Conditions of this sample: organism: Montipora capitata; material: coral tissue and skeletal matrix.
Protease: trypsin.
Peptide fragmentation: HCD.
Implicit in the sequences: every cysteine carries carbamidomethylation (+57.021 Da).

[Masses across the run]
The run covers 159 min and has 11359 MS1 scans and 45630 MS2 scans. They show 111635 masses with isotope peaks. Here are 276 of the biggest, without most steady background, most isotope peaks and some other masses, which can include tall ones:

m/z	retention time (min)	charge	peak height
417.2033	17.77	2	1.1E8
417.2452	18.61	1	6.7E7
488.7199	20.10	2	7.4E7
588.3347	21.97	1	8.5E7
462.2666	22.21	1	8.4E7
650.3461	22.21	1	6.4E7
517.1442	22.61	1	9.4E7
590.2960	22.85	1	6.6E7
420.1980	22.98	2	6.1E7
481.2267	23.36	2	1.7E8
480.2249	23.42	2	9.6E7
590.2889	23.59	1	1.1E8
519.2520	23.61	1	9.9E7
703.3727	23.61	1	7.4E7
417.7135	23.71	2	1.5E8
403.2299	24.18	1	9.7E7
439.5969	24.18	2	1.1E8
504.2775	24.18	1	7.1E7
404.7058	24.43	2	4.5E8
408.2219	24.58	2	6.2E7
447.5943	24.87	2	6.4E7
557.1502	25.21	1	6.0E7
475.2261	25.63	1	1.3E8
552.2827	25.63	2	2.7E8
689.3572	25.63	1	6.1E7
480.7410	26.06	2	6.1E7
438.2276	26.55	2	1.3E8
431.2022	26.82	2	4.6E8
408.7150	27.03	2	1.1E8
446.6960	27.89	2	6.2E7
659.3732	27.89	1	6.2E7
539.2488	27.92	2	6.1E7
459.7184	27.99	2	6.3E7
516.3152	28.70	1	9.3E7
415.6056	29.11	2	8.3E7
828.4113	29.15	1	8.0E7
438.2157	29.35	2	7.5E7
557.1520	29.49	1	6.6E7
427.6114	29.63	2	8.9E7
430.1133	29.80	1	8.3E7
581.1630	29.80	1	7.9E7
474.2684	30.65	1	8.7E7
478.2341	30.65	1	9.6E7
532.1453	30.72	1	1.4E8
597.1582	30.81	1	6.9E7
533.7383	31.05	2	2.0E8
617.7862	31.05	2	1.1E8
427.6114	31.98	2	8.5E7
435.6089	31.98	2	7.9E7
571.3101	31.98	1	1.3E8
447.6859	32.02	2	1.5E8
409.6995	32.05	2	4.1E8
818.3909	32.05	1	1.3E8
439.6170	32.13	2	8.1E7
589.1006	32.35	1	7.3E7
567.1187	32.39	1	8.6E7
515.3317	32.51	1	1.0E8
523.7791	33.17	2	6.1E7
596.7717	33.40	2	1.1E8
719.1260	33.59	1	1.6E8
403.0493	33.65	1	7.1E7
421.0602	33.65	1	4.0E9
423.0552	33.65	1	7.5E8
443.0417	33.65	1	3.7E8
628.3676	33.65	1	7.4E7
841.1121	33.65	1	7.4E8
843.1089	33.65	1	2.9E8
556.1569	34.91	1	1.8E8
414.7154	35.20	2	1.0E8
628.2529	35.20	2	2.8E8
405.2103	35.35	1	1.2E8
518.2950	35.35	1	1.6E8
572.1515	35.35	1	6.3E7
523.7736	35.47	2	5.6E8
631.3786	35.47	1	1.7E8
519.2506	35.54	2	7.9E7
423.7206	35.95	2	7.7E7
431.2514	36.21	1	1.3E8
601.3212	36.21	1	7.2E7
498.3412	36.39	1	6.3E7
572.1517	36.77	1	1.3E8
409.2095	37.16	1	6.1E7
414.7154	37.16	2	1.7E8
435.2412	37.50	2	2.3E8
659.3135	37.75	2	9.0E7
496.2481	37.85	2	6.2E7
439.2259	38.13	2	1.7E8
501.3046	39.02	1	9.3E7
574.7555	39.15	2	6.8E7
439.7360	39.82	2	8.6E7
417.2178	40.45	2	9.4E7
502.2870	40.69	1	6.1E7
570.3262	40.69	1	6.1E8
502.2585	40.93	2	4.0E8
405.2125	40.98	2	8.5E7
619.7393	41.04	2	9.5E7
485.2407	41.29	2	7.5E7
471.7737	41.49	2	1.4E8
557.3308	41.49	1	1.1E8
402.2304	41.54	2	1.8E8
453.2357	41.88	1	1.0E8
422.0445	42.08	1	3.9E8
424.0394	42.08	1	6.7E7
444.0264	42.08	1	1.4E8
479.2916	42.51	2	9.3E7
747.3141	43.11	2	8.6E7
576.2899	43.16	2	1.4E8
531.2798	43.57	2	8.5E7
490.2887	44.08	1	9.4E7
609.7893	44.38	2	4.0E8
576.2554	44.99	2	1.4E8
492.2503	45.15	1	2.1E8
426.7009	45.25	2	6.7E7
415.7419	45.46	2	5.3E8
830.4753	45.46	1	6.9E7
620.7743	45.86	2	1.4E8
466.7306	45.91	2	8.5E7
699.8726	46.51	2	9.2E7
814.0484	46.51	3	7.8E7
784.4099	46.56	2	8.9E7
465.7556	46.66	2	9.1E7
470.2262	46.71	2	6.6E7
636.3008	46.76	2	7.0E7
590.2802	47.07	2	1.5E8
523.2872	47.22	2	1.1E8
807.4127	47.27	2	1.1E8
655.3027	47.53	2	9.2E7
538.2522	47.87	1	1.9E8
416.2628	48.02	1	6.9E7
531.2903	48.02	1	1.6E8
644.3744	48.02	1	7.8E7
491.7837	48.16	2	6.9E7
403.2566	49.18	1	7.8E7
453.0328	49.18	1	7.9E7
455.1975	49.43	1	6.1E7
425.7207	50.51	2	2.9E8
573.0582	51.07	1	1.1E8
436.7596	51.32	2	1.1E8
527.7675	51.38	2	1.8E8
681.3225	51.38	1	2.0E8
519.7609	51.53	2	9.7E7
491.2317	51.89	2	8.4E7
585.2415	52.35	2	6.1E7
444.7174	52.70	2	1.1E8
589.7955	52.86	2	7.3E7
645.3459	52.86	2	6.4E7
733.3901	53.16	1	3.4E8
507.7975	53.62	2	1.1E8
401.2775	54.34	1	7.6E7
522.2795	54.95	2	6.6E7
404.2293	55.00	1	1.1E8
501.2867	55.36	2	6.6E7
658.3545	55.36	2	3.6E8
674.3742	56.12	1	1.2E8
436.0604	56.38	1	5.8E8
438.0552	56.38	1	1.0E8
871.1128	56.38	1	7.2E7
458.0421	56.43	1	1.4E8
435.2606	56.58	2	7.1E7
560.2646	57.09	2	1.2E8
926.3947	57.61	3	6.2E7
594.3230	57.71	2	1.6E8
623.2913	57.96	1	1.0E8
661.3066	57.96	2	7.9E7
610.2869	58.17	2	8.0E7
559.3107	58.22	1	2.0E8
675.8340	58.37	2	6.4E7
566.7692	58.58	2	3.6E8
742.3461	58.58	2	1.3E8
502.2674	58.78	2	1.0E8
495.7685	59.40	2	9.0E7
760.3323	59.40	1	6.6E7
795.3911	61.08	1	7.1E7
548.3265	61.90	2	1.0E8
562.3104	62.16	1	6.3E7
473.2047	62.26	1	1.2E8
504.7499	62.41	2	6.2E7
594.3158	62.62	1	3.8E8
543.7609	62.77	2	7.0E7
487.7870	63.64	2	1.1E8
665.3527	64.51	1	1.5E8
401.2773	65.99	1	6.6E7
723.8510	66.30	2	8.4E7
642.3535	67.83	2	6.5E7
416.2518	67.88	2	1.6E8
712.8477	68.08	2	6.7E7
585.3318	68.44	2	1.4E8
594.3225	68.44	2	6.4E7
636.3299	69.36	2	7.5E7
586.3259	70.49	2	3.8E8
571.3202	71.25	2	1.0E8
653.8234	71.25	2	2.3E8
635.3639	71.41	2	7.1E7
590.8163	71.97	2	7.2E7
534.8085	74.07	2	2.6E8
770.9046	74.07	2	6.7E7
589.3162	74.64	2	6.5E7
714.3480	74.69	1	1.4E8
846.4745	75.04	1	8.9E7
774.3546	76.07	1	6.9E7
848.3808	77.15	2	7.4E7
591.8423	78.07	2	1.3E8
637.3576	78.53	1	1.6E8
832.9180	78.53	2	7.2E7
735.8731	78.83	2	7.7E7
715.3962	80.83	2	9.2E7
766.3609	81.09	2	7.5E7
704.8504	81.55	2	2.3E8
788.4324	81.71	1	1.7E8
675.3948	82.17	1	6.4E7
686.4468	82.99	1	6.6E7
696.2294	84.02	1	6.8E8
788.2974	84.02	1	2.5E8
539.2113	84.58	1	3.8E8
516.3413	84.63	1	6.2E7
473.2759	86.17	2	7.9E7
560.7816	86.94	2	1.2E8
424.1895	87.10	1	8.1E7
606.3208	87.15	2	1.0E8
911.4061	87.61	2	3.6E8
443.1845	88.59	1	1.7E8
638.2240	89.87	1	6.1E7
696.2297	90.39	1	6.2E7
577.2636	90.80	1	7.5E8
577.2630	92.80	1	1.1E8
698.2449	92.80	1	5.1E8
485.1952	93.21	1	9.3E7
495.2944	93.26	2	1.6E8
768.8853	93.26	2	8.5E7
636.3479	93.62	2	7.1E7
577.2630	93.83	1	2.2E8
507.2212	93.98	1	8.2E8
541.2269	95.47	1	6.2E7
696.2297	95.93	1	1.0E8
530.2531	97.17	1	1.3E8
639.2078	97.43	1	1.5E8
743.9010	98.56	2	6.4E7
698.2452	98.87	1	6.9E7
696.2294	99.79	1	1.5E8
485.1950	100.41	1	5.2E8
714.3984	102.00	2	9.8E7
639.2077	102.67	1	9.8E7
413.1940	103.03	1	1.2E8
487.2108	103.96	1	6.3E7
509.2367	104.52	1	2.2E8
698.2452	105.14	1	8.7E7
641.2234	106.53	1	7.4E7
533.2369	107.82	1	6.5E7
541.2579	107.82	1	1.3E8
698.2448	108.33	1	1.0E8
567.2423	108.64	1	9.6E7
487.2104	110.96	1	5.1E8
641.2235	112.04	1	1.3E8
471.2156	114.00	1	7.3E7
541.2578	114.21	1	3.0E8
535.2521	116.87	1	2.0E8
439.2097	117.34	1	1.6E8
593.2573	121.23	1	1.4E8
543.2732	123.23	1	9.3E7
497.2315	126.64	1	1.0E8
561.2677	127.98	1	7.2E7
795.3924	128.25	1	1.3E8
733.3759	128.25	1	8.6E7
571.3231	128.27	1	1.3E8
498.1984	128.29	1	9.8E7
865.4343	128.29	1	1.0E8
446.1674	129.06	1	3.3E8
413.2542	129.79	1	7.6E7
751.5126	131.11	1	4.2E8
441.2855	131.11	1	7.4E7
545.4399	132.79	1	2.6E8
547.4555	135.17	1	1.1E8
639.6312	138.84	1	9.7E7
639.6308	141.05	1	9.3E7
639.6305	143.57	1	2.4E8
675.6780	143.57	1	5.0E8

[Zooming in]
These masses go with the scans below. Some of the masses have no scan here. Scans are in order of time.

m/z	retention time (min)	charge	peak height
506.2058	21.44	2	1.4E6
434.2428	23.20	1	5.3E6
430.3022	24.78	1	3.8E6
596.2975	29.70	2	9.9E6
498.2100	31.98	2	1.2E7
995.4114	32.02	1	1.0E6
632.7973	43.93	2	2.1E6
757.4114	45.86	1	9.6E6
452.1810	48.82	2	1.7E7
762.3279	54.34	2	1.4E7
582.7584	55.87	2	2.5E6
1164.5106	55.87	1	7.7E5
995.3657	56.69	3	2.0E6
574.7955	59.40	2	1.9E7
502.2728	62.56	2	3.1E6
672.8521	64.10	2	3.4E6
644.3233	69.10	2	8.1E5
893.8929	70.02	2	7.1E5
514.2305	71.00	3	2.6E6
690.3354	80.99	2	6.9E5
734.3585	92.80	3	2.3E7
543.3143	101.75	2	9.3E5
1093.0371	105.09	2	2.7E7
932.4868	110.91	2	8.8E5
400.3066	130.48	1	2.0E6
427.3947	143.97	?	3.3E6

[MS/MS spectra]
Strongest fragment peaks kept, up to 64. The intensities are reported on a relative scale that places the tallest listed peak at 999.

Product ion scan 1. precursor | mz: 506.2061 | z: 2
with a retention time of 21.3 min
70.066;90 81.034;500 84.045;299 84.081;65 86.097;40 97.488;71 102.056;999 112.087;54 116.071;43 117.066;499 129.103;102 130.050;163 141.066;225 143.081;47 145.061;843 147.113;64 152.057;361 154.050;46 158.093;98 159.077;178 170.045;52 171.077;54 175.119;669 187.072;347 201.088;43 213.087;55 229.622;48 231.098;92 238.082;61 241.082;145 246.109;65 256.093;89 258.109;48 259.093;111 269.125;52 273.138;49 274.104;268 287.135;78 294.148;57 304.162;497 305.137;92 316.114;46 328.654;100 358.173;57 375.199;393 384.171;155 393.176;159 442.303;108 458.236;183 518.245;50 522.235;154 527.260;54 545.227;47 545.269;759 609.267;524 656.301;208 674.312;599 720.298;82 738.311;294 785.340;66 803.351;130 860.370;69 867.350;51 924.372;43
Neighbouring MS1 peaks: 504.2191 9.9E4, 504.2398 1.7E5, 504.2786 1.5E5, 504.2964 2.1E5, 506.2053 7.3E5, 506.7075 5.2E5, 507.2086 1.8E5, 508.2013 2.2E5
Peak assignments:
175.119 → y1
304.162 → y2
375.199 → y3
522.235 → y4
609.267 → y5
305.137 → y5^2
738.311 → y6
867.350 → y7
924.372 → y8
145.061 → b2
274.104 → b3
158.093 → y1-NH3
287.135 → y2-NH3
358.173 → y3-NH3
458.236 → y4-CH4SO
545.269 → y5-CH4SO
273.138 → y5-CH4SO^2
674.312 → y6-CH4SO
720.298 → y6-H2O
803.351 → y7-CH4SO
860.370 → y8-CH4SO
256.093 → b3-H2O
117.066 → a2
246.109 → a3
316.114 → GEE internal
84.045 → imm E-H2O
102.056 → imm E
112.087 → imm R-NH3
Ranked matches:
* SGEESM[Oxidation]AER (prob. 99%)

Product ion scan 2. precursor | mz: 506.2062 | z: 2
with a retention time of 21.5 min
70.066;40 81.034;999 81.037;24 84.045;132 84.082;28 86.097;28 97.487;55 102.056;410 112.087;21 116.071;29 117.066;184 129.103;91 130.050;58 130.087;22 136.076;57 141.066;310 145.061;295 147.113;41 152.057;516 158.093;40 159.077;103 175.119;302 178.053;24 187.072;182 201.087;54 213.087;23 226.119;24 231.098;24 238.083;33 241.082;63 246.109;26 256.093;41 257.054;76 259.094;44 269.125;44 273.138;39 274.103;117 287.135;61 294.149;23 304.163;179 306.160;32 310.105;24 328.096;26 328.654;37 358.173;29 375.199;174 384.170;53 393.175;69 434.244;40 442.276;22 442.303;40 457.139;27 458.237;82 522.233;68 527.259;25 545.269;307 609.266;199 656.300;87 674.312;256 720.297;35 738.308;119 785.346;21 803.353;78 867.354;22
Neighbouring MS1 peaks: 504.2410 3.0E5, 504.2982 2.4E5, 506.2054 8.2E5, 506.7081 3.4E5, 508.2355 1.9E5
Same precursor as scan 1 and at about the same time. Shared peaks include that scan's b3, y1, y2, y3, y4, y5, y6 and y7.
Peak assignments:
175.119 → y1
304.163 → y2
375.199 → y3
522.233 → y4
609.266 → y5
738.308 → y6
867.354 → y7
145.061 → b2
274.103 → b3
158.093 → y1-NH3
287.135 → y2-NH3
358.173 → y3-NH3
458.237 → y4-CH4SO
545.269 → y5-CH4SO
674.312 → y6-CH4SO
720.297 → y6-H2O
803.353 → y7-CH4SO
256.093 → b3-H2O
117.066 → a2
246.109 → a3
84.045 → imm E-H2O
102.056 → imm E
112.087 → imm R-NH3
Ranked matches:
* SGEESM[Oxidation]AER (prob. 99%)

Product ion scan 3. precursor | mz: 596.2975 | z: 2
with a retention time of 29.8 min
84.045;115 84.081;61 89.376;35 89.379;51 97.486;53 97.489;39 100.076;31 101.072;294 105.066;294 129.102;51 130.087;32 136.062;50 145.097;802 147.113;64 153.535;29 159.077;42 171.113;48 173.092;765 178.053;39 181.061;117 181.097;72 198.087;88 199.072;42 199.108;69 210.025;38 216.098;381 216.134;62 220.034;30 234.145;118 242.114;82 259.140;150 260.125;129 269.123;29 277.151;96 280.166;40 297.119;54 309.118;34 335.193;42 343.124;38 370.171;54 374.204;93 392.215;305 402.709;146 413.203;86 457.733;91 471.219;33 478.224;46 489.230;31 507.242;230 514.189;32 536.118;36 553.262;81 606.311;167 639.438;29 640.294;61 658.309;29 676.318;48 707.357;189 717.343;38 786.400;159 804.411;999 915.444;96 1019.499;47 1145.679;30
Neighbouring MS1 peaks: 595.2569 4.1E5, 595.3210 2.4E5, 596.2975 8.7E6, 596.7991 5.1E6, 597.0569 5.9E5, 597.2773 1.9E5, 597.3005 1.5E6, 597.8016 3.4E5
Peak assignments:
147.113 → y1
234.145 → y2
335.193 → y3
392.215 → y4
507.242 → y5
606.311 → y6
707.357 → y7
804.411 → y8
402.709 → y8^2
1019.499 → y10
173.092 → b2
260.125 → b3
129.102 → y1-H2O
130.087 → y1-NH3
216.134 → y2-H2O
374.204 → y4-H2O
489.230 → y5-H2O
786.400 → y8-H2O
915.444 → y9-NH3
457.733 → y9-H2O^2
242.114 → b3-H2O
370.171 → b4-H2O
145.097 → a2
159.077 → AS internal
171.113 → PT-CO internal
181.097 → PT-H2O internal
198.087 → SQ-H2O internal
199.108 → PT internal
216.098 → SQ internal
413.203 → PTVD internal
84.045 → imm Q-NH3
84.081 → imm K-NH3
101.072 → imm Q
Ranked matches:
* TASQPTVDGTSK (prob. 99%)

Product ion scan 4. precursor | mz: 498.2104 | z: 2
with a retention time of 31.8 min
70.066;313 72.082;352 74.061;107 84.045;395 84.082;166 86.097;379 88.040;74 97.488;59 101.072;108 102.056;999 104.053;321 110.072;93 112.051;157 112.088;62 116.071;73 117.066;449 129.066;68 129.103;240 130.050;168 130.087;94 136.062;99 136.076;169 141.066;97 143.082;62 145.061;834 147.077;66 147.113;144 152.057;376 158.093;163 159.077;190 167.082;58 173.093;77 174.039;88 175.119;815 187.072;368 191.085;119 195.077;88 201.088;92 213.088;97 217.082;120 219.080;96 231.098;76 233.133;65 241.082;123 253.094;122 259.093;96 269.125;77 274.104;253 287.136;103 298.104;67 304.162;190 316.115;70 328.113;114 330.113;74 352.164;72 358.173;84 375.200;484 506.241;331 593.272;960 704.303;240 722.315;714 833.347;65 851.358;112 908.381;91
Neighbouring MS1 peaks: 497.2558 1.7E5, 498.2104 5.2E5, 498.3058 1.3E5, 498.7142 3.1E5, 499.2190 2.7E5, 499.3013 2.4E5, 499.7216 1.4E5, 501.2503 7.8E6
Relative to scan 1, the neutral mass is about 15.99 Da lighter. Shared peaks include that scan's b2, b3, y1, y2 and y3. Moved by the same mass: scan 1's y4 to 506.241, y5 to 593.272, y6 to 722.315, y7 to 851.358, y8 to 908.381.
Peak assignments:
175.119 → y1
304.162 → y2
375.200 → y3
506.241 → y4
593.272 → y5
722.315 → y6
851.358 → y7
908.381 → y8
145.061 → b2
274.104 → b3
158.093 → y1-NH3
287.136 → y2-NH3
358.173 → y3-NH3
704.303 → y6-H2O
833.347 → y7-H2O
117.066 → a2
159.077 → GE-CO internal
173.093 → AE-CO internal
187.072 → GE internal
191.085 → SM-CO internal
201.088 → AE internal
217.082 → ES internal
219.080 → SM internal
231.098 → EE-CO internal
241.082 → EE-H2O internal
259.093 → EE internal
298.104 → GEE-H2O internal
316.115 → GEE internal
84.045 → imm E-H2O
102.056 → imm E
104.053 → imm M
112.088 → imm R-NH3
Ranked matches:
* SGEESMAER (prob. 99%)

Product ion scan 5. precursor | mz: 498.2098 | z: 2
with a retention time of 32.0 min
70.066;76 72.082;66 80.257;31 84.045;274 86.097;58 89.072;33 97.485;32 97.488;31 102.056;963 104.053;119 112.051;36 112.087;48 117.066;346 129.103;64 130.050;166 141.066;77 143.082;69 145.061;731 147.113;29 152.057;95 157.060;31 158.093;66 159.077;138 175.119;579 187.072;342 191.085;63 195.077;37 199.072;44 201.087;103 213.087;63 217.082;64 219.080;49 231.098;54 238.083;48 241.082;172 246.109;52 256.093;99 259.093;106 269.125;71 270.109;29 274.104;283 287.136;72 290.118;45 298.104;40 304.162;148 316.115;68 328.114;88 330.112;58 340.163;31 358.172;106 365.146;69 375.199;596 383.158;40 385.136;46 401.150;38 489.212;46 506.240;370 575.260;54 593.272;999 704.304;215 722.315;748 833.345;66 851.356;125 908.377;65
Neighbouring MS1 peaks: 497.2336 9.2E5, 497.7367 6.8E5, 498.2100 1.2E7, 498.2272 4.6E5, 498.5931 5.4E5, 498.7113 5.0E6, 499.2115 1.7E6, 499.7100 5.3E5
The same precursor as scan 4 and at about the same time. The peaks in common include that scan's y1, y2, y3, y4, y5, y6, y7 and y8.
Peak assignments:
175.119 → y1
304.162 → y2
375.199 → y3
506.240 → y4
593.272 → y5
722.315 → y6
851.356 → y7
908.377 → y8
145.061 → b2
274.104 → b3
158.093 → y1-NH3
287.136 → y2-NH3
358.172 → y3-NH3
575.260 → y5-H2O
704.304 → y6-H2O
833.345 → y7-H2O
256.093 → b3-H2O
385.136 → b4-H2O
117.066 → a2
246.109 → a3
159.077 → GE-CO internal
187.072 → GE internal
191.085 → SM-CO internal
199.072 → ES-H2O internal
201.087 → AE internal
217.082 → ES internal
219.080 → SM internal
231.098 → EE-CO internal
241.082 → EE-H2O internal
259.093 → EE internal
290.118 → SMA internal
298.104 → GEE-H2O internal
316.115 → GEE internal
84.045 → imm E-H2O
102.056 → imm E
104.053 → imm M
112.087 → imm R-NH3
Ranked matches:
* SGEESMAER (prob. 99%)

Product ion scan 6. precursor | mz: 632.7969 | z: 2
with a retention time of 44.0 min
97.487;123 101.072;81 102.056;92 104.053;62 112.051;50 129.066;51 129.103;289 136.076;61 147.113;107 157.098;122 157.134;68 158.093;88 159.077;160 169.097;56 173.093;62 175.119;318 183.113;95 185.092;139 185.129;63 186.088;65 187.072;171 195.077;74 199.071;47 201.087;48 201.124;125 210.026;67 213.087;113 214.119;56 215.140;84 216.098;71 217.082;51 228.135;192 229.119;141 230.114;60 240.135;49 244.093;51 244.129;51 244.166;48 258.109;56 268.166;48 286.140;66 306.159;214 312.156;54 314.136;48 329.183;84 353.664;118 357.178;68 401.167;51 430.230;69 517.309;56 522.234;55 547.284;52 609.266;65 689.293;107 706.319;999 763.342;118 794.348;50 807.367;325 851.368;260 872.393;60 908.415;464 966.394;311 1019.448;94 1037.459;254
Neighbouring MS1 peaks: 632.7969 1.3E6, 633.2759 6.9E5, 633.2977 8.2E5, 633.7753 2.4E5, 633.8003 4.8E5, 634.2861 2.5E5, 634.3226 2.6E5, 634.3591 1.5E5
Peak assignments:
175.119 → y1
306.159 → y2
522.234 → y4
609.266 → y5
706.319 → y6
353.664 → y6^2
807.367 → y7
908.415 → y8
1037.459 → y9
129.066 → b2
228.135 → b3
357.178 → b4
158.093 → y1-NH3
689.293 → y6-NH3
1019.448 → y9-H2O
101.072 → a2
329.183 → a4
129.103 → GV-CO internal
157.098 → GV internal
185.092 → PS internal
199.071 → SE-H2O internal
201.124 → VE-CO internal
217.082 → SE internal
229.119 → VE internal
286.140 → GVE internal
401.167 → PSSE internal
102.056 → imm E
104.053 → imm M
Ranked matches:
* AGVETTPSSEMR (prob. 99%)

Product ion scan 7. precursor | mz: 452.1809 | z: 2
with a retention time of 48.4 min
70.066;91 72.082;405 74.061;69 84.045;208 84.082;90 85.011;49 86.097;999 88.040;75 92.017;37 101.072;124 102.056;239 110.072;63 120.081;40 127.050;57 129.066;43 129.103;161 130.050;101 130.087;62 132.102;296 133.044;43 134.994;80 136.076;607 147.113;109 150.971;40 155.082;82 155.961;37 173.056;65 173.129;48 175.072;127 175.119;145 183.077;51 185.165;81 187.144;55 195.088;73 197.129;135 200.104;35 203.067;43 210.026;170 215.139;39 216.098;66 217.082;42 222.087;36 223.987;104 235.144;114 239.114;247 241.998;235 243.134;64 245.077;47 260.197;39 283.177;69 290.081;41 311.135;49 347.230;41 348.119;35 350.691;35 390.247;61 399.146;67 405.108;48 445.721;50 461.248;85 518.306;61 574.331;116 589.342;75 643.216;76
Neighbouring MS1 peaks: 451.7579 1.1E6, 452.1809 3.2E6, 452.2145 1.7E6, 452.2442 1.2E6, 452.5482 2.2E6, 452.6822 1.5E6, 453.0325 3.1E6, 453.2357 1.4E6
Peak assignments:
132.102 → y1
239.114 → b2
399.146 → b3
643.216 → b5
243.134 → y2-H2O
74.061 → a1
405.108 → CED internal
84.045 → imm E-H2O
86.097 → imm L/I
88.040 → imm D
102.056 → imm E
110.072 → imm H
133.044 → imm C(cam)
Ranked matches:
* THCEDEL (prob. 80%)
* something else (prob. 20%)

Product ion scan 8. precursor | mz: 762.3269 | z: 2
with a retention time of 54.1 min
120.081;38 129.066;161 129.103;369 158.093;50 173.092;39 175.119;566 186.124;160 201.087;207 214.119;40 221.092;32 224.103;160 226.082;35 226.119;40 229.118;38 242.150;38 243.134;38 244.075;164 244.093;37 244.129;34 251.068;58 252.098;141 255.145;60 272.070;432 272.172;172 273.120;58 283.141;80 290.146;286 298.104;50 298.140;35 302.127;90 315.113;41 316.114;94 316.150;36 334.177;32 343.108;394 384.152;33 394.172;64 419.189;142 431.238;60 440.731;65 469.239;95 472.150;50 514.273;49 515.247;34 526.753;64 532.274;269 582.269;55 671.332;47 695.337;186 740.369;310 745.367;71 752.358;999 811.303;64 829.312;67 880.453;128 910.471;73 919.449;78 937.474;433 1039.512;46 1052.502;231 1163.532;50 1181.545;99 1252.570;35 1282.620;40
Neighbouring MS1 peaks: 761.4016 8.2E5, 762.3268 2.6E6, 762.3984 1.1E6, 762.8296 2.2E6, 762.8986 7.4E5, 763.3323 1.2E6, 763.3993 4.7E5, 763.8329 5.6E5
Peak assignments:
175.119 → y1
290.146 → y2
419.189 → y3
532.274 → y4
695.337 → y5
752.358 → y6
880.453 → y7
440.731 → y7^2
937.474 → y8
469.239 → y8^2
1052.502 → y9
526.753 → y9^2
1181.545 → y10
1252.570 → y11
272.070 → b2
343.108 → b3
472.150 → b4
829.312 → b8
158.093 → y1-NH3
273.120 → y2-NH3
515.247 → y4-NH3
1163.532 → y10-H2O
582.269 → y10-H2O^2
811.303 → b8-H2O
244.075 → a2
315.113 → a3
173.092 → AE-CO internal
186.124 → GK internal
201.087 → AE internal
221.092 → GY internal
243.134 → LE internal
298.104 → AED-H2O internal
316.114 → AED internal
334.177 → GYL internal
Ranked matches:
* [Gln->pyro-Glu]-QCAEDGKGYLEDR (prob. 99%)

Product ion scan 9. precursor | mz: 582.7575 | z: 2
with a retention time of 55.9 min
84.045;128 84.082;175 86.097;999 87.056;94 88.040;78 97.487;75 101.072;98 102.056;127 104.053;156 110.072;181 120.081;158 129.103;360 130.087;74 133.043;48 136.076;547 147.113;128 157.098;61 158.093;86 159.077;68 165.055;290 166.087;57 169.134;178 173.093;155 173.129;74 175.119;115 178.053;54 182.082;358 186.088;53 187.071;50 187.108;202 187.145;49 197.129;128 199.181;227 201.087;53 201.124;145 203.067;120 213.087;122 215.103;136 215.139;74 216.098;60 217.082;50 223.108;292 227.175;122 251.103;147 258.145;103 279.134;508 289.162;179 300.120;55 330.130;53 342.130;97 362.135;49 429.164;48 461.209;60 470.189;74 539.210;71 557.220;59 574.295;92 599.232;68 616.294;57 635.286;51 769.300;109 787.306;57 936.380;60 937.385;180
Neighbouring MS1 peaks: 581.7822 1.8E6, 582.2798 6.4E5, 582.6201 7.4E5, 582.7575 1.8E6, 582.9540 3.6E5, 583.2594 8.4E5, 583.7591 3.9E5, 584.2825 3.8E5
Peak assignments:
182.082 → y1
300.120 → b3
429.164 → b4
557.220 → b6
787.306 → b8
539.210 → b6-H2O
769.300 → b8-H2O
157.098 → a2
84.045 → imm E-H2O
88.040 → imm D
102.056 → imm E
136.076 → imm Y
Ranked matches:
* SPDEGAETPVY (prob. 85%)
* something else (prob. 15%)

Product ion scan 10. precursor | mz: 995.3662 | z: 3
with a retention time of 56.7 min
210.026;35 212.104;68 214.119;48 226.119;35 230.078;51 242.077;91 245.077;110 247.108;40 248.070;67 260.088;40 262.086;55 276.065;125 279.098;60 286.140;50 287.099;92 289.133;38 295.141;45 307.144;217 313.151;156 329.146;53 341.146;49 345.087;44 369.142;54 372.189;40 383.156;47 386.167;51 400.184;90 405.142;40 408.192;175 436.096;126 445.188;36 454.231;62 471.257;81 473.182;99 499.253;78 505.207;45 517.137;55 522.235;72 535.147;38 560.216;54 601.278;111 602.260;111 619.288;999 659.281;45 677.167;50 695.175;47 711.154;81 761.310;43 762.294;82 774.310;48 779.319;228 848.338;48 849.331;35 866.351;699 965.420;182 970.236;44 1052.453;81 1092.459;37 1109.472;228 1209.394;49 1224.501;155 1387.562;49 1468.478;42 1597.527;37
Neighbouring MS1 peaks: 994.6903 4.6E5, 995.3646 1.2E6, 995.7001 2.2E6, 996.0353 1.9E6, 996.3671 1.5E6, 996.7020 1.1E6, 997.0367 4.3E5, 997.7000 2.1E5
Peak assignments:
307.144 → y2
408.192 → y3
522.235 → y4
619.288 → y5
779.319 → y6
866.351 → y7
965.420 → y8
1052.453 → y9
1109.472 → y10
1224.501 → y11
1387.562 → y12
214.119 → b2
329.146 → b3
386.167 → b4
499.253 → b5
659.281 → b6
774.310 → b7
1209.394 → b10
1468.478 → b13
1597.527 → b14
289.133 → y2-H2O
505.207 → y4-NH3
601.278 → y5-H2O
602.260 → y5-NH3
761.310 → y6-H2O
762.294 → y6-NH3
848.338 → y7-H2O
849.331 → y7-NH3
369.142 → b4-NH3
471.257 → a5
212.104 → PN internal
230.078 → ND internal
242.077 → DGS-H2O internal
245.077 → DE internal
248.070 → SC internal
260.088 → DGS internal
262.086 → TC internal
276.065 → CD internal
279.098 → YD internal
286.140 → DGL internal
287.099 → NDG internal
295.141 → PNT-H2O internal
313.151 → PNT internal
400.184 → NDGL internal
436.096 → CDC internal
473.182 → CPNT internal
Ranked matches:
* VNDGLCDCCDGSDEYDGSVSCPNTCK (prob. 99%)

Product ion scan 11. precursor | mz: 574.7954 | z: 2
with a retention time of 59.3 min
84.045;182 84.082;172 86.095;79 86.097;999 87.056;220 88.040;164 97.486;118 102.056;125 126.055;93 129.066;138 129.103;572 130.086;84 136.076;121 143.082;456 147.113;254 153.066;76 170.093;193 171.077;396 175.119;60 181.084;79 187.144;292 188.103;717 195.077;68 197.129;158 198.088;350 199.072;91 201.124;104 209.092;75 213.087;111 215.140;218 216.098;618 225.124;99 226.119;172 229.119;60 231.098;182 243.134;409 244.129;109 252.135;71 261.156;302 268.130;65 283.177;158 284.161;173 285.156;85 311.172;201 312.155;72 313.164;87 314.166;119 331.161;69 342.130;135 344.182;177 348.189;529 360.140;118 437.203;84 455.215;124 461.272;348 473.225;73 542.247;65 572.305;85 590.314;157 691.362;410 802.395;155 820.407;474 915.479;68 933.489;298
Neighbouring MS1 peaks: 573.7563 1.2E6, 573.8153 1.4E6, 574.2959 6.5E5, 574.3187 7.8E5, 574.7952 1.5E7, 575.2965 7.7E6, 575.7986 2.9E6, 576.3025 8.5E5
Peak assignments:
147.113 → y1
261.156 → y2
348.189 → y3
461.272 → y4
590.314 → y5
691.362 → y6
820.407 → y7
933.489 → y8
216.098 → b2
129.103 → y1-H2O
130.086 → y1-NH3
244.129 → y2-NH3
331.161 → y3-NH3
572.305 → y5-H2O
802.395 → y7-H2O
915.479 → y8-H2O
198.088 → b2-H2O
199.072 → b2-NH3
311.172 → b3-H2O
312.155 → b3-NH3
542.247 → b5-NH3
87.056 → a1
188.103 → a2
187.144 → TL-CO internal
197.129 → TL-H2O internal
201.124 → LS internal
213.087 → ET-H2O internal
215.140 → TL internal
225.124 → LE-H2O internal
231.098 → ET internal
243.134 → LE internal
342.130 → ETE-H2O internal
344.182 → TLE internal
360.140 → ETE internal
473.225 → LETE internal
84.045 → imm E-H2O
84.082 → imm K-NH3
86.097 → imm L/I
102.056 → imm E
Ranked matches:
* NTLETELSNK (prob. 99%)

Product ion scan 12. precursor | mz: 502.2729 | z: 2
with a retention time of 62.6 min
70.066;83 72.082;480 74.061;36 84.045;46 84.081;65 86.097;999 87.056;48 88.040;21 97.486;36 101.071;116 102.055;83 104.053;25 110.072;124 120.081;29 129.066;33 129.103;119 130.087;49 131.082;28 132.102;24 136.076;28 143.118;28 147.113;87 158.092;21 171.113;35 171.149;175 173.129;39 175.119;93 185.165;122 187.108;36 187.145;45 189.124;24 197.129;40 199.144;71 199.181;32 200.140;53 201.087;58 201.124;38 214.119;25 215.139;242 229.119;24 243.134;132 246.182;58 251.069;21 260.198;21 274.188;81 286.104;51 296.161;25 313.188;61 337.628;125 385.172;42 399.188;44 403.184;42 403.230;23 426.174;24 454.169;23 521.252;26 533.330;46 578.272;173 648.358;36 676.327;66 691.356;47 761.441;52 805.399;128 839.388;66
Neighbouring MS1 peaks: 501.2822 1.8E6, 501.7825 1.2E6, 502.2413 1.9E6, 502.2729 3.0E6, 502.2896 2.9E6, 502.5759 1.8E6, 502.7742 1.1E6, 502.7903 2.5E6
Peak assignments:
175.119 → y1
521.252 → y5
691.356 → y7
805.399 → y8
199.144 → b2
313.188 → b3
158.092 → y1-NH3
296.161 → b3-NH3
171.149 → a2
72.082 → imm V
87.056 → imm N
104.053 → imm M
Ranked matches:
* VVNVASMAGR (prob. 90%)

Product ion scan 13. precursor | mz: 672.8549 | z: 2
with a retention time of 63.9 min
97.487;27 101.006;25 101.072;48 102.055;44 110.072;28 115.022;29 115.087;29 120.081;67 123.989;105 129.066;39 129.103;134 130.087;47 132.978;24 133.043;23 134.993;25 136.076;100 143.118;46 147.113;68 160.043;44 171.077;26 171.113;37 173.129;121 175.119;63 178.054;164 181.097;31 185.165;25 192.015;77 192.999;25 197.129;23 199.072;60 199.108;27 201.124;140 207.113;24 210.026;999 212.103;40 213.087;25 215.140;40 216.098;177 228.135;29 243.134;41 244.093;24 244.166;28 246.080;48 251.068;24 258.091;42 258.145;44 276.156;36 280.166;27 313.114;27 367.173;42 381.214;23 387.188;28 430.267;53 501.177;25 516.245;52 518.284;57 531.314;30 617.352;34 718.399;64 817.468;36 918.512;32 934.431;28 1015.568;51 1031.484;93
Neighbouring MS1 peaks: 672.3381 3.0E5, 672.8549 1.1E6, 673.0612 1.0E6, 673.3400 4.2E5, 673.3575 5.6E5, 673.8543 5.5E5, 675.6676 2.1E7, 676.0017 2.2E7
Peak assignments:
147.113 → y1
276.156 → y2
518.284 → y4
617.352 → y5
718.399 → y6
817.468 → y7
918.512 → y8
1015.568 → y9
216.098 → b2
129.103 → y1-H2O
130.087 → y1-NH3
258.145 → y2-H2O
387.188 → y3-H2O
199.072 → b2-NH3
313.114 → b3-NH3
102.055 → imm E
Ranked matches:
* TNNPTVTVLEEK (prob. 99%)

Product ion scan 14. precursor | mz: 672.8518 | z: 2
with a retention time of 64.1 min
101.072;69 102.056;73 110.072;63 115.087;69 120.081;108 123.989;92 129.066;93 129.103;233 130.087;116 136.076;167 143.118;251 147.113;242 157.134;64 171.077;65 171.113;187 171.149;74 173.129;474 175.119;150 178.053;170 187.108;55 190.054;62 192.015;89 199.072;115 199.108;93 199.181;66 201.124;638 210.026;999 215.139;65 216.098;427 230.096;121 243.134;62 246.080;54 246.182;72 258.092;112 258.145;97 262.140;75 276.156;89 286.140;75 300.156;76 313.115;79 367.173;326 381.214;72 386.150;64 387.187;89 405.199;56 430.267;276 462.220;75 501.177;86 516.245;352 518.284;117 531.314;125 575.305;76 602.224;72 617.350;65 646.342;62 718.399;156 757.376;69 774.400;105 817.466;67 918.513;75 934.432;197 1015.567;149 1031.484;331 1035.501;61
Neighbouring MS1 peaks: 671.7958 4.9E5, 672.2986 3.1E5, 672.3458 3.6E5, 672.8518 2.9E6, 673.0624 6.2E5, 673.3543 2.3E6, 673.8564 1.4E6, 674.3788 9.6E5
Same precursor as scan 13 and at about the same time. Shared peaks include that scan's y1, y2, y4, y5, y6, y7, y8 and y9.
Peak assignments:
147.113 → y1
276.156 → y2
405.199 → y3
518.284 → y4
617.350 → y5
718.399 → y6
817.466 → y7
918.513 → y8
1015.567 → y9
216.098 → b2
129.103 → y1-H2O
130.087 → y1-NH3
258.145 → y2-H2O
387.187 → y3-H2O
199.072 → b2-NH3
313.115 → b3-NH3
102.056 → imm E
Ranked matches:
* TNNPTVTVLEEK (prob. 90%)

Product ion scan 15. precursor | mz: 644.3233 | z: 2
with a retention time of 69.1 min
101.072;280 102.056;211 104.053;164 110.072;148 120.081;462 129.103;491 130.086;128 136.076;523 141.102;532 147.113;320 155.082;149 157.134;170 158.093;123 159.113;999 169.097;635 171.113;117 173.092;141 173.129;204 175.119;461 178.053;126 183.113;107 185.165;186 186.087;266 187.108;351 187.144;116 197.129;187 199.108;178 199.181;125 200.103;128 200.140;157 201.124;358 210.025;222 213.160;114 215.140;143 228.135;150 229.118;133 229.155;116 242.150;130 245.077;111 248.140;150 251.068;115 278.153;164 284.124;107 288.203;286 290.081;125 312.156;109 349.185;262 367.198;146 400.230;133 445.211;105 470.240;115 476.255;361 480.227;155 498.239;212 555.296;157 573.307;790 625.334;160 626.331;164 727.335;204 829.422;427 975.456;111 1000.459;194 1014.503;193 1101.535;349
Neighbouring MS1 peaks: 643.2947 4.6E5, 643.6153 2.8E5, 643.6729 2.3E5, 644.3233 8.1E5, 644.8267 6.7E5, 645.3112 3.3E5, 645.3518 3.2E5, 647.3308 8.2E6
Peak assignments:
175.119 → y1
349.185 → y3
625.334 → y5
829.422 → y7
1014.503 → y9
1101.535 → y10
187.108 → b2
158.093 → y1-NH3
470.240 → y8-H2O^2
169.097 → b2-H2O
159.113 → a2
101.072 → imm Q
120.081 → imm F
136.076 → imm Y
Ranked matches:
* SVSGQGFYLSSR (prob. 99%)

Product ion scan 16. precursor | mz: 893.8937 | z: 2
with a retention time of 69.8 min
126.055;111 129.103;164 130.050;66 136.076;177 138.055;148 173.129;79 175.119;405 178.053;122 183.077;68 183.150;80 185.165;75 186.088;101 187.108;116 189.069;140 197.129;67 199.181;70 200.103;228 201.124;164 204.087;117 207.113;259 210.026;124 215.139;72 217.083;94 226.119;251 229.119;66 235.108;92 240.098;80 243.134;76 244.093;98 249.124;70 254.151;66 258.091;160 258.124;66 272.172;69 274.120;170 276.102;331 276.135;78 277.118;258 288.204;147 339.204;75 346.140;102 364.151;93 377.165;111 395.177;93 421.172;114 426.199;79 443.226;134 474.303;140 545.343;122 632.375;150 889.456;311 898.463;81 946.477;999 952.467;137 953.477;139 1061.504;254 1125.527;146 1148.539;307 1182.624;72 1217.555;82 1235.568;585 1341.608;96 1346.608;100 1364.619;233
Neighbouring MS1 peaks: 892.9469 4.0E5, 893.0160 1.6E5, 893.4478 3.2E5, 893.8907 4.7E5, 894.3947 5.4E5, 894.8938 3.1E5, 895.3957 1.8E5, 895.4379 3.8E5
Peak assignments:
175.119 → y1
288.204 → y2
474.303 → y4
545.343 → y5
632.375 → y6
889.456 → y8
946.477 → y9
1061.504 → y10
1148.539 → y11
1235.568 → y12
1364.619 → y13
189.069 → b2
276.102 → b3
1217.555 → y12-H2O
1346.608 → y13-H2O
258.091 → b3-H2O
187.108 → SV internal
207.113 → SF-CO internal
217.083 → ES internal
235.108 → SF internal
249.124 → FE-CO internal
277.118 → FE internal
346.140 → SFE-H2O internal
364.151 → SFE internal
421.172 → GSFE internal
Ranked matches:
* MGSFESSDGPCSASVLR (prob. 99%)

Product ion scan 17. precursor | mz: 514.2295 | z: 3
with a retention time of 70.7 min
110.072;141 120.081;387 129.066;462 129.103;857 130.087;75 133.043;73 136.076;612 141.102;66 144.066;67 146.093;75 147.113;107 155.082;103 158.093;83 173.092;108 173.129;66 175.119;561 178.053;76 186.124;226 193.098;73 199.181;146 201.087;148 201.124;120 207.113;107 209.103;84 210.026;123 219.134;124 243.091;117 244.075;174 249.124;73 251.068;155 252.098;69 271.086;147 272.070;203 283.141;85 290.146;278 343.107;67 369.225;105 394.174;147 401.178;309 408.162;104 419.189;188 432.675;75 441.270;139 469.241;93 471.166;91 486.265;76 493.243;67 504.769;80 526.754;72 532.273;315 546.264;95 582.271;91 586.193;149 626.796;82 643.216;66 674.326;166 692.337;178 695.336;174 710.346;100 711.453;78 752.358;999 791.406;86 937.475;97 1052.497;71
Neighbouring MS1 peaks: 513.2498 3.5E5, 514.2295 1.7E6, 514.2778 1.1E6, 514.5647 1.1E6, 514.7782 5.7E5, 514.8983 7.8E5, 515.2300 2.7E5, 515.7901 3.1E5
Relative to scan 8, the neutral mass is about 17.03 Da heavier. Shared peaks include scan 8's y3, y4, y5, y6, y8, y8^2, y9 and y9^2.
Peak assignments:
175.119 → y1
290.146 → y2
419.189 → y3
532.273 → y4
695.336 → y5
752.358 → y6
937.475 → y8
469.241 → y8^2
1052.497 → y9
526.754 → y9^2
626.796 → y11^2
158.093 → y1-NH3
401.178 → y3-H2O
582.271 → y10-H2O^2
271.086 → b2-H2O
272.070 → b2-NH3
343.107 → b3-NH3
471.166 → b4-H2O
586.193 → b5-H2O
643.216 → b6-H2O
173.092 → AE-CO internal
186.124 → GK internal
201.087 → AE internal
133.043 → imm C(cam)
136.076 → imm Y
Ranked matches:
* QCAEDGKGYLEDR (prob. 99%)

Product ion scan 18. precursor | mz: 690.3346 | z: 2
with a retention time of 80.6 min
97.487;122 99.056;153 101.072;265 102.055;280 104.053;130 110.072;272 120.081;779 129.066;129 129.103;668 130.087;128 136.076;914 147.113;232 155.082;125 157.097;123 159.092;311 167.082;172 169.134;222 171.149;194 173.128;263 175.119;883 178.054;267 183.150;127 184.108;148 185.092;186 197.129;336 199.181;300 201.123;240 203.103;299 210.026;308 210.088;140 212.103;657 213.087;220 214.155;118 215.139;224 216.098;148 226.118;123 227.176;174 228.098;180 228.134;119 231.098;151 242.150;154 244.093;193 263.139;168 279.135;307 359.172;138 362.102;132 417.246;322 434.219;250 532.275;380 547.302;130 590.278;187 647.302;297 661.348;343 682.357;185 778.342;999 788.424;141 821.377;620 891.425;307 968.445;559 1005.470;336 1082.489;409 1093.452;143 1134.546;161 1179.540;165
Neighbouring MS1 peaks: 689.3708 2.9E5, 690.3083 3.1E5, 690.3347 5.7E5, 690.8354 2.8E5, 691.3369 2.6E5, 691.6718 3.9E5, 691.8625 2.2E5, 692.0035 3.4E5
Peak assignments:
175.119 → y1
434.219 → y3
547.302 → y4
661.348 → y5
821.377 → y6
968.445 → y7
1082.489 → y8
1179.540 → y9
590.278 → y9^2
201.123 → b2
173.128 → a2
359.172 → PNF internal
120.081 → imm F
Ranked matches:
* LSPNFCNLCVR (prob. 99%)

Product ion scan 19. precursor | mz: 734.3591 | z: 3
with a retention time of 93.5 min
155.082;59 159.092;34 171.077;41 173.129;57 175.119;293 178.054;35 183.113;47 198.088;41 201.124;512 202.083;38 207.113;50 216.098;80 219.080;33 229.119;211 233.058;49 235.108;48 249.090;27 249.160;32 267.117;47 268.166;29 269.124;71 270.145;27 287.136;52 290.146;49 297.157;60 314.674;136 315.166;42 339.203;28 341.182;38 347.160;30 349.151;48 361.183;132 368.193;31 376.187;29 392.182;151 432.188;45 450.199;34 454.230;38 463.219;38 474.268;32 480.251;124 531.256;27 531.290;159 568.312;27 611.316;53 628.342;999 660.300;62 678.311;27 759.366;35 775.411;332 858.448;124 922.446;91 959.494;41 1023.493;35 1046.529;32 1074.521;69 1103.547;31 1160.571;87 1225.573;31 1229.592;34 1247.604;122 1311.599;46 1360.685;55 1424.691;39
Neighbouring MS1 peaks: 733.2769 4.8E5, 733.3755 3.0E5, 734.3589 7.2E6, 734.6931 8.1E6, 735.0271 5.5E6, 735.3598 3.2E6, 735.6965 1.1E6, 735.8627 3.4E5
Peak assignments:
175.119 → y1
290.146 → y2
361.183 → y3
474.268 → y4
531.290 → y5
628.342 → y6
314.674 → y6^2
775.411 → y7
922.446 → y8
1023.493 → y9
1311.599 → y13
1424.691 → y14
229.119 → b2
392.182 → b3
463.219 → b4
678.311 → b6
611.316 → y6-NH3
858.448 → y8-CH4SO
959.494 → y9-CH4SO
1046.529 → y10-CH4SO
1103.547 → y11-CH4SO
1160.571 → y12-CH4SO
1247.604 → y13-CH4SO
1360.685 → y14-CH4SO
660.300 → b6-H2O
759.366 → b7-H2O
1074.521 → b11-NH3
201.124 → a2
155.082 → PG internal
198.088 → NT-H2O internal
202.083 → SGG internal
207.113 → YA-CO internal
216.098 → NT internal
235.108 → YA internal
249.090 → TM[Oxidation] internal
268.166 → PGI internal
269.124 → ANT-H2O internal
287.136 → ANT internal
297.157 → NTV-H2O internal
315.166 → NTV internal
339.203 → PGIA internal
349.151 → YAN internal
450.199 → YANT internal
454.230 → PGIAD internal
Ranked matches:
* DLYANTVLSGGSTM[Oxidation]FPGIADR (prob. 60%)
* DLYANTVLSGGTSM[Oxidation]FPGIADR (prob. 30%)
* DLYANTVLSGGSTMYPGIADR (prob. 10%)

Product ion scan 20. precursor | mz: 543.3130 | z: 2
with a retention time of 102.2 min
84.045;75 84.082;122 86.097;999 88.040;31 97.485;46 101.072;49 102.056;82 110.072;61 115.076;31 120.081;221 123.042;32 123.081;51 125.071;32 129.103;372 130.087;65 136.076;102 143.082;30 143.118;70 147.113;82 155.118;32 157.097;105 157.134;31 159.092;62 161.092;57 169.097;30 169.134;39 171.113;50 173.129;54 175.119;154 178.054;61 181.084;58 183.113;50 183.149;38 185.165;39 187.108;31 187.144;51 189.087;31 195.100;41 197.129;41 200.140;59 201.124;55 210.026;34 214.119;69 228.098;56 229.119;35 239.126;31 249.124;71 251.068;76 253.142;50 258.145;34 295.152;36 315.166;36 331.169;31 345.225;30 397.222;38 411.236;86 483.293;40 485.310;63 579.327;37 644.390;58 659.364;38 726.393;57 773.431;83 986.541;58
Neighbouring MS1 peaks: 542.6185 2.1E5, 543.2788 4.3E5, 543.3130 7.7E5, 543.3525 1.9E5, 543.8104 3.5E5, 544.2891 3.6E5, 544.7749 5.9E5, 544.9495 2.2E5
Peak assignments:
175.119 → y1
345.225 → y3
644.390 → y5
773.431 → y6
986.541 → y9
157.097 → b2
214.119 → b3
129.103 → a2
143.118 → IG-CO internal
171.113 → IG internal
201.124 → VE-CO internal
229.119 → VE internal
84.045 → imm E-H2O
86.097 → imm L/I
102.056 → imm E
159.092 → imm W
Ranked matches:
* VGGVEWIGLR (prob. 80%)
* something else (prob. 20%)

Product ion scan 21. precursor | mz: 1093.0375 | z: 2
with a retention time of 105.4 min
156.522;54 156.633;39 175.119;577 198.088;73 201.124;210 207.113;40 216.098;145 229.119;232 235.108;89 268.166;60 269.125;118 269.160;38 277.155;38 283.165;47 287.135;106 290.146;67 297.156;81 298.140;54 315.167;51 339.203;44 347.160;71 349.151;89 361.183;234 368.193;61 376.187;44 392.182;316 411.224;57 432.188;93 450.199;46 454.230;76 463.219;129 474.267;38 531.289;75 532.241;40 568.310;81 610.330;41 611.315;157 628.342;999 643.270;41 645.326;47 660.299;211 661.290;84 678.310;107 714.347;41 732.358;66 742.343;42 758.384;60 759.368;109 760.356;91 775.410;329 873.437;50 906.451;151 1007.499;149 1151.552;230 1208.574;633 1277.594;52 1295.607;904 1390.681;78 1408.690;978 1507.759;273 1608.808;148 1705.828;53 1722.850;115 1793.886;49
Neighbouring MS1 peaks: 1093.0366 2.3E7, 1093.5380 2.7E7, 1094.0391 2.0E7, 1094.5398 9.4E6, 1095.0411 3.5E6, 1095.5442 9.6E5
Peak assignments:
175.119 → y1
290.146 → y2
361.183 → y3
474.267 → y4
531.289 → y5
628.342 → y6
775.410 → y7
906.451 → y8
1007.499 → y9
1151.552 → y11
1208.574 → y12
1295.607 → y13
1408.690 → y14
1507.759 → y15
1608.808 → y16
1722.850 → y17
1793.886 → y18
229.119 → b2
392.182 → b3
463.219 → b4
678.310 → b6
610.330 → y6-H2O
611.315 → y6-NH3
758.384 → y7-NH3
1277.594 → y13-H2O
1390.681 → y14-H2O
1705.828 → y17-NH3
660.299 → b6-H2O
759.368 → b7-H2O
760.356 → b7-NH3
873.437 → b8-NH3
201.124 → a2
198.088 → NT-H2O internal
207.113 → YA-CO internal
216.098 → NT internal
235.108 → YA internal
268.166 → PGI internal
269.125 → ANT-H2O internal
277.155 → LY internal
287.135 → ANT internal
297.156 → NTV-H2O internal
315.167 → NTV internal
339.203 → PGIA internal
349.151 → YAN internal
450.199 → YANT internal
454.230 → PGIAD internal
Ranked matches:
* DLYANTVLSGGSTMFPGIADR (prob. 75%)
* DLYANTVLSGGTSMFPGIADR (prob. 20%)

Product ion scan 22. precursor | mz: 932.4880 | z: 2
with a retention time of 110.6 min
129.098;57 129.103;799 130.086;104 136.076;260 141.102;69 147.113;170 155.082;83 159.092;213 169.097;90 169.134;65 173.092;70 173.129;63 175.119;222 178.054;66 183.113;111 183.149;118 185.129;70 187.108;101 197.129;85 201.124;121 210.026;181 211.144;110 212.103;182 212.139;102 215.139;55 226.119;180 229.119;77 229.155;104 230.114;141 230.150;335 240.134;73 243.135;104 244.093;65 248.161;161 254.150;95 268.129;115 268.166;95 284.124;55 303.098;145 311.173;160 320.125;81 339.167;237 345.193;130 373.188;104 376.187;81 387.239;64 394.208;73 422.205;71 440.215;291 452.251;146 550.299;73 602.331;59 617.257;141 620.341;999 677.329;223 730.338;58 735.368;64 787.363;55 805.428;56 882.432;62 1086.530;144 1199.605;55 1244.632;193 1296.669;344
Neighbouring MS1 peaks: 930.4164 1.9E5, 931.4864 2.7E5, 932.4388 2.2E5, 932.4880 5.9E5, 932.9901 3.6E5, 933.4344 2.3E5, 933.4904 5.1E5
Peak assignments:
147.113 → y1
248.161 → y2
452.251 → y4
620.341 → y6
735.368 → y7
882.432 → y8
1086.530 → y10
1199.605 → y11
1296.669 → y12
268.129 → b3
339.167 → b4
440.215 → b5
1244.632 → b12
129.103 → y1-H2O
130.086 → y1-NH3
230.150 → y2-H2O
602.331 → y6-H2O
422.205 → b5-H2O
550.299 → b6-H2O
183.113 → a2
240.134 → a3
311.173 → a4
141.102 → PA-CO internal
155.082 → AT-H2O internal
169.097 → PA internal
173.092 → AT internal
183.149 → PL-CO internal
211.144 → PL internal
212.103 → GAT-H2O internal
226.119 → PAG internal
230.114 → GAT internal
268.166 → PLG internal
284.124 → DPA internal
373.188 → PAGF internal
677.329 → PLGFFD internal
Ranked matches:
* [Gln->pyro-Glu]-QVGATKPLGFFDPAGFTK (prob. 99%)

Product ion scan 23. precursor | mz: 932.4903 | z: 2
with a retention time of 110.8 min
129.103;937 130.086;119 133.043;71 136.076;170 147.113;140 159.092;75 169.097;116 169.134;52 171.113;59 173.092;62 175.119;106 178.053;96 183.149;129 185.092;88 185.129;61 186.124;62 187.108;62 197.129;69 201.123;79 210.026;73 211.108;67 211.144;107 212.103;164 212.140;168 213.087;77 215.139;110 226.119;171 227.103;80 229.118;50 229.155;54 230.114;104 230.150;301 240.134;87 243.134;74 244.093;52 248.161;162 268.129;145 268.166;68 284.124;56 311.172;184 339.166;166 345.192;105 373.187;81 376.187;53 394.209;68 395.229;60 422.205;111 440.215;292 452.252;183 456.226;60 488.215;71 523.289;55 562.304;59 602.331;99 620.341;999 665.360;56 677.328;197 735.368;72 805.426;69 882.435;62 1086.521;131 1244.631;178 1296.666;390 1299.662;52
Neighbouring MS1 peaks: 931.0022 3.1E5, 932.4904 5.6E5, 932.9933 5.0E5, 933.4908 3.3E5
Same precursor as scan 22 and at about the same time. Shared peaks include that scan's y1, y2, y4, y6, y7, y8, y10 and y12.
Peak assignments:
147.113 → y1
248.161 → y2
395.229 → y3
452.252 → y4
523.289 → y5
620.341 → y6
735.368 → y7
882.435 → y8
1086.521 → y10
1296.666 → y12
211.108 → b2
268.129 → b3
339.166 → b4
440.215 → b5
665.360 → b7
1244.631 → b12
129.103 → y1-H2O
130.086 → y1-NH3
230.150 → y2-H2O
602.331 → y6-H2O
422.205 → b5-H2O
240.134 → a3
311.172 → a4
169.097 → PA internal
171.113 → LG internal
173.092 → AT internal
183.149 → PL-CO internal
185.092 → DP-CO internal
211.144 → PL internal
212.103 → GAT-H2O internal
213.087 → DP internal
226.119 → PAG internal
230.114 → GAT internal
268.166 → PLG internal
284.124 → DPA internal
373.187 → PAGF internal
562.304 → PLGFF internal
677.328 → PLGFFD internal
Ranked matches:
* [Gln->pyro-Glu]-QVGATKPLGFFDPAGFTK (prob. 99%)

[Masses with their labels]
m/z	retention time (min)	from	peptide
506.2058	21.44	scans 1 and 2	SGEESM[Oxidation]AER
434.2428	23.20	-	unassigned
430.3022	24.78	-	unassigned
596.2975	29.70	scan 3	TASQPTVDGTSK
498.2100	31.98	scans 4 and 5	SGEESMAER
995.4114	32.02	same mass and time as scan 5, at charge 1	SGEESMAER
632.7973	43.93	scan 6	AGVETTPSSEMR
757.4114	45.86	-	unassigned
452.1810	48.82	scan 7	THCEDEL (uncertain)
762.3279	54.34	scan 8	[Gln->pyro-Glu]-QCAEDGKGYLEDR
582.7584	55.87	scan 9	SPDEGAETPVY
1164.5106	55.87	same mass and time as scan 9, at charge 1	SPDEGAETPVY
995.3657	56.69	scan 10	VNDGLCDCCDGSDEYDGSVSCPNTCK
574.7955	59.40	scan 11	NTLETELSNK
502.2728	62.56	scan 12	VVNVASMAGR
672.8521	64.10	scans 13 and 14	TNNPTVTVLEEK
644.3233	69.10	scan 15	SVSGQGFYLSSR
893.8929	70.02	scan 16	MGSFESSDGPCSASVLR
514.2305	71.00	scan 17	QCAEDGKGYLEDR
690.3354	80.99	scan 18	LSPNFCNLCVR
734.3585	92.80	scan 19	DLYANTVLSGGSTM[Oxidation]FPGIADR (uncertain)
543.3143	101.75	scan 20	VGGVEWIGLR (uncertain)
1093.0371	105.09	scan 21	DLYANTVLSGGSTMFPGIADR (uncertain)
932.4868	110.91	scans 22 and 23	[Gln->pyro-Glu]-QVGATKPLGFFDPAGFTK
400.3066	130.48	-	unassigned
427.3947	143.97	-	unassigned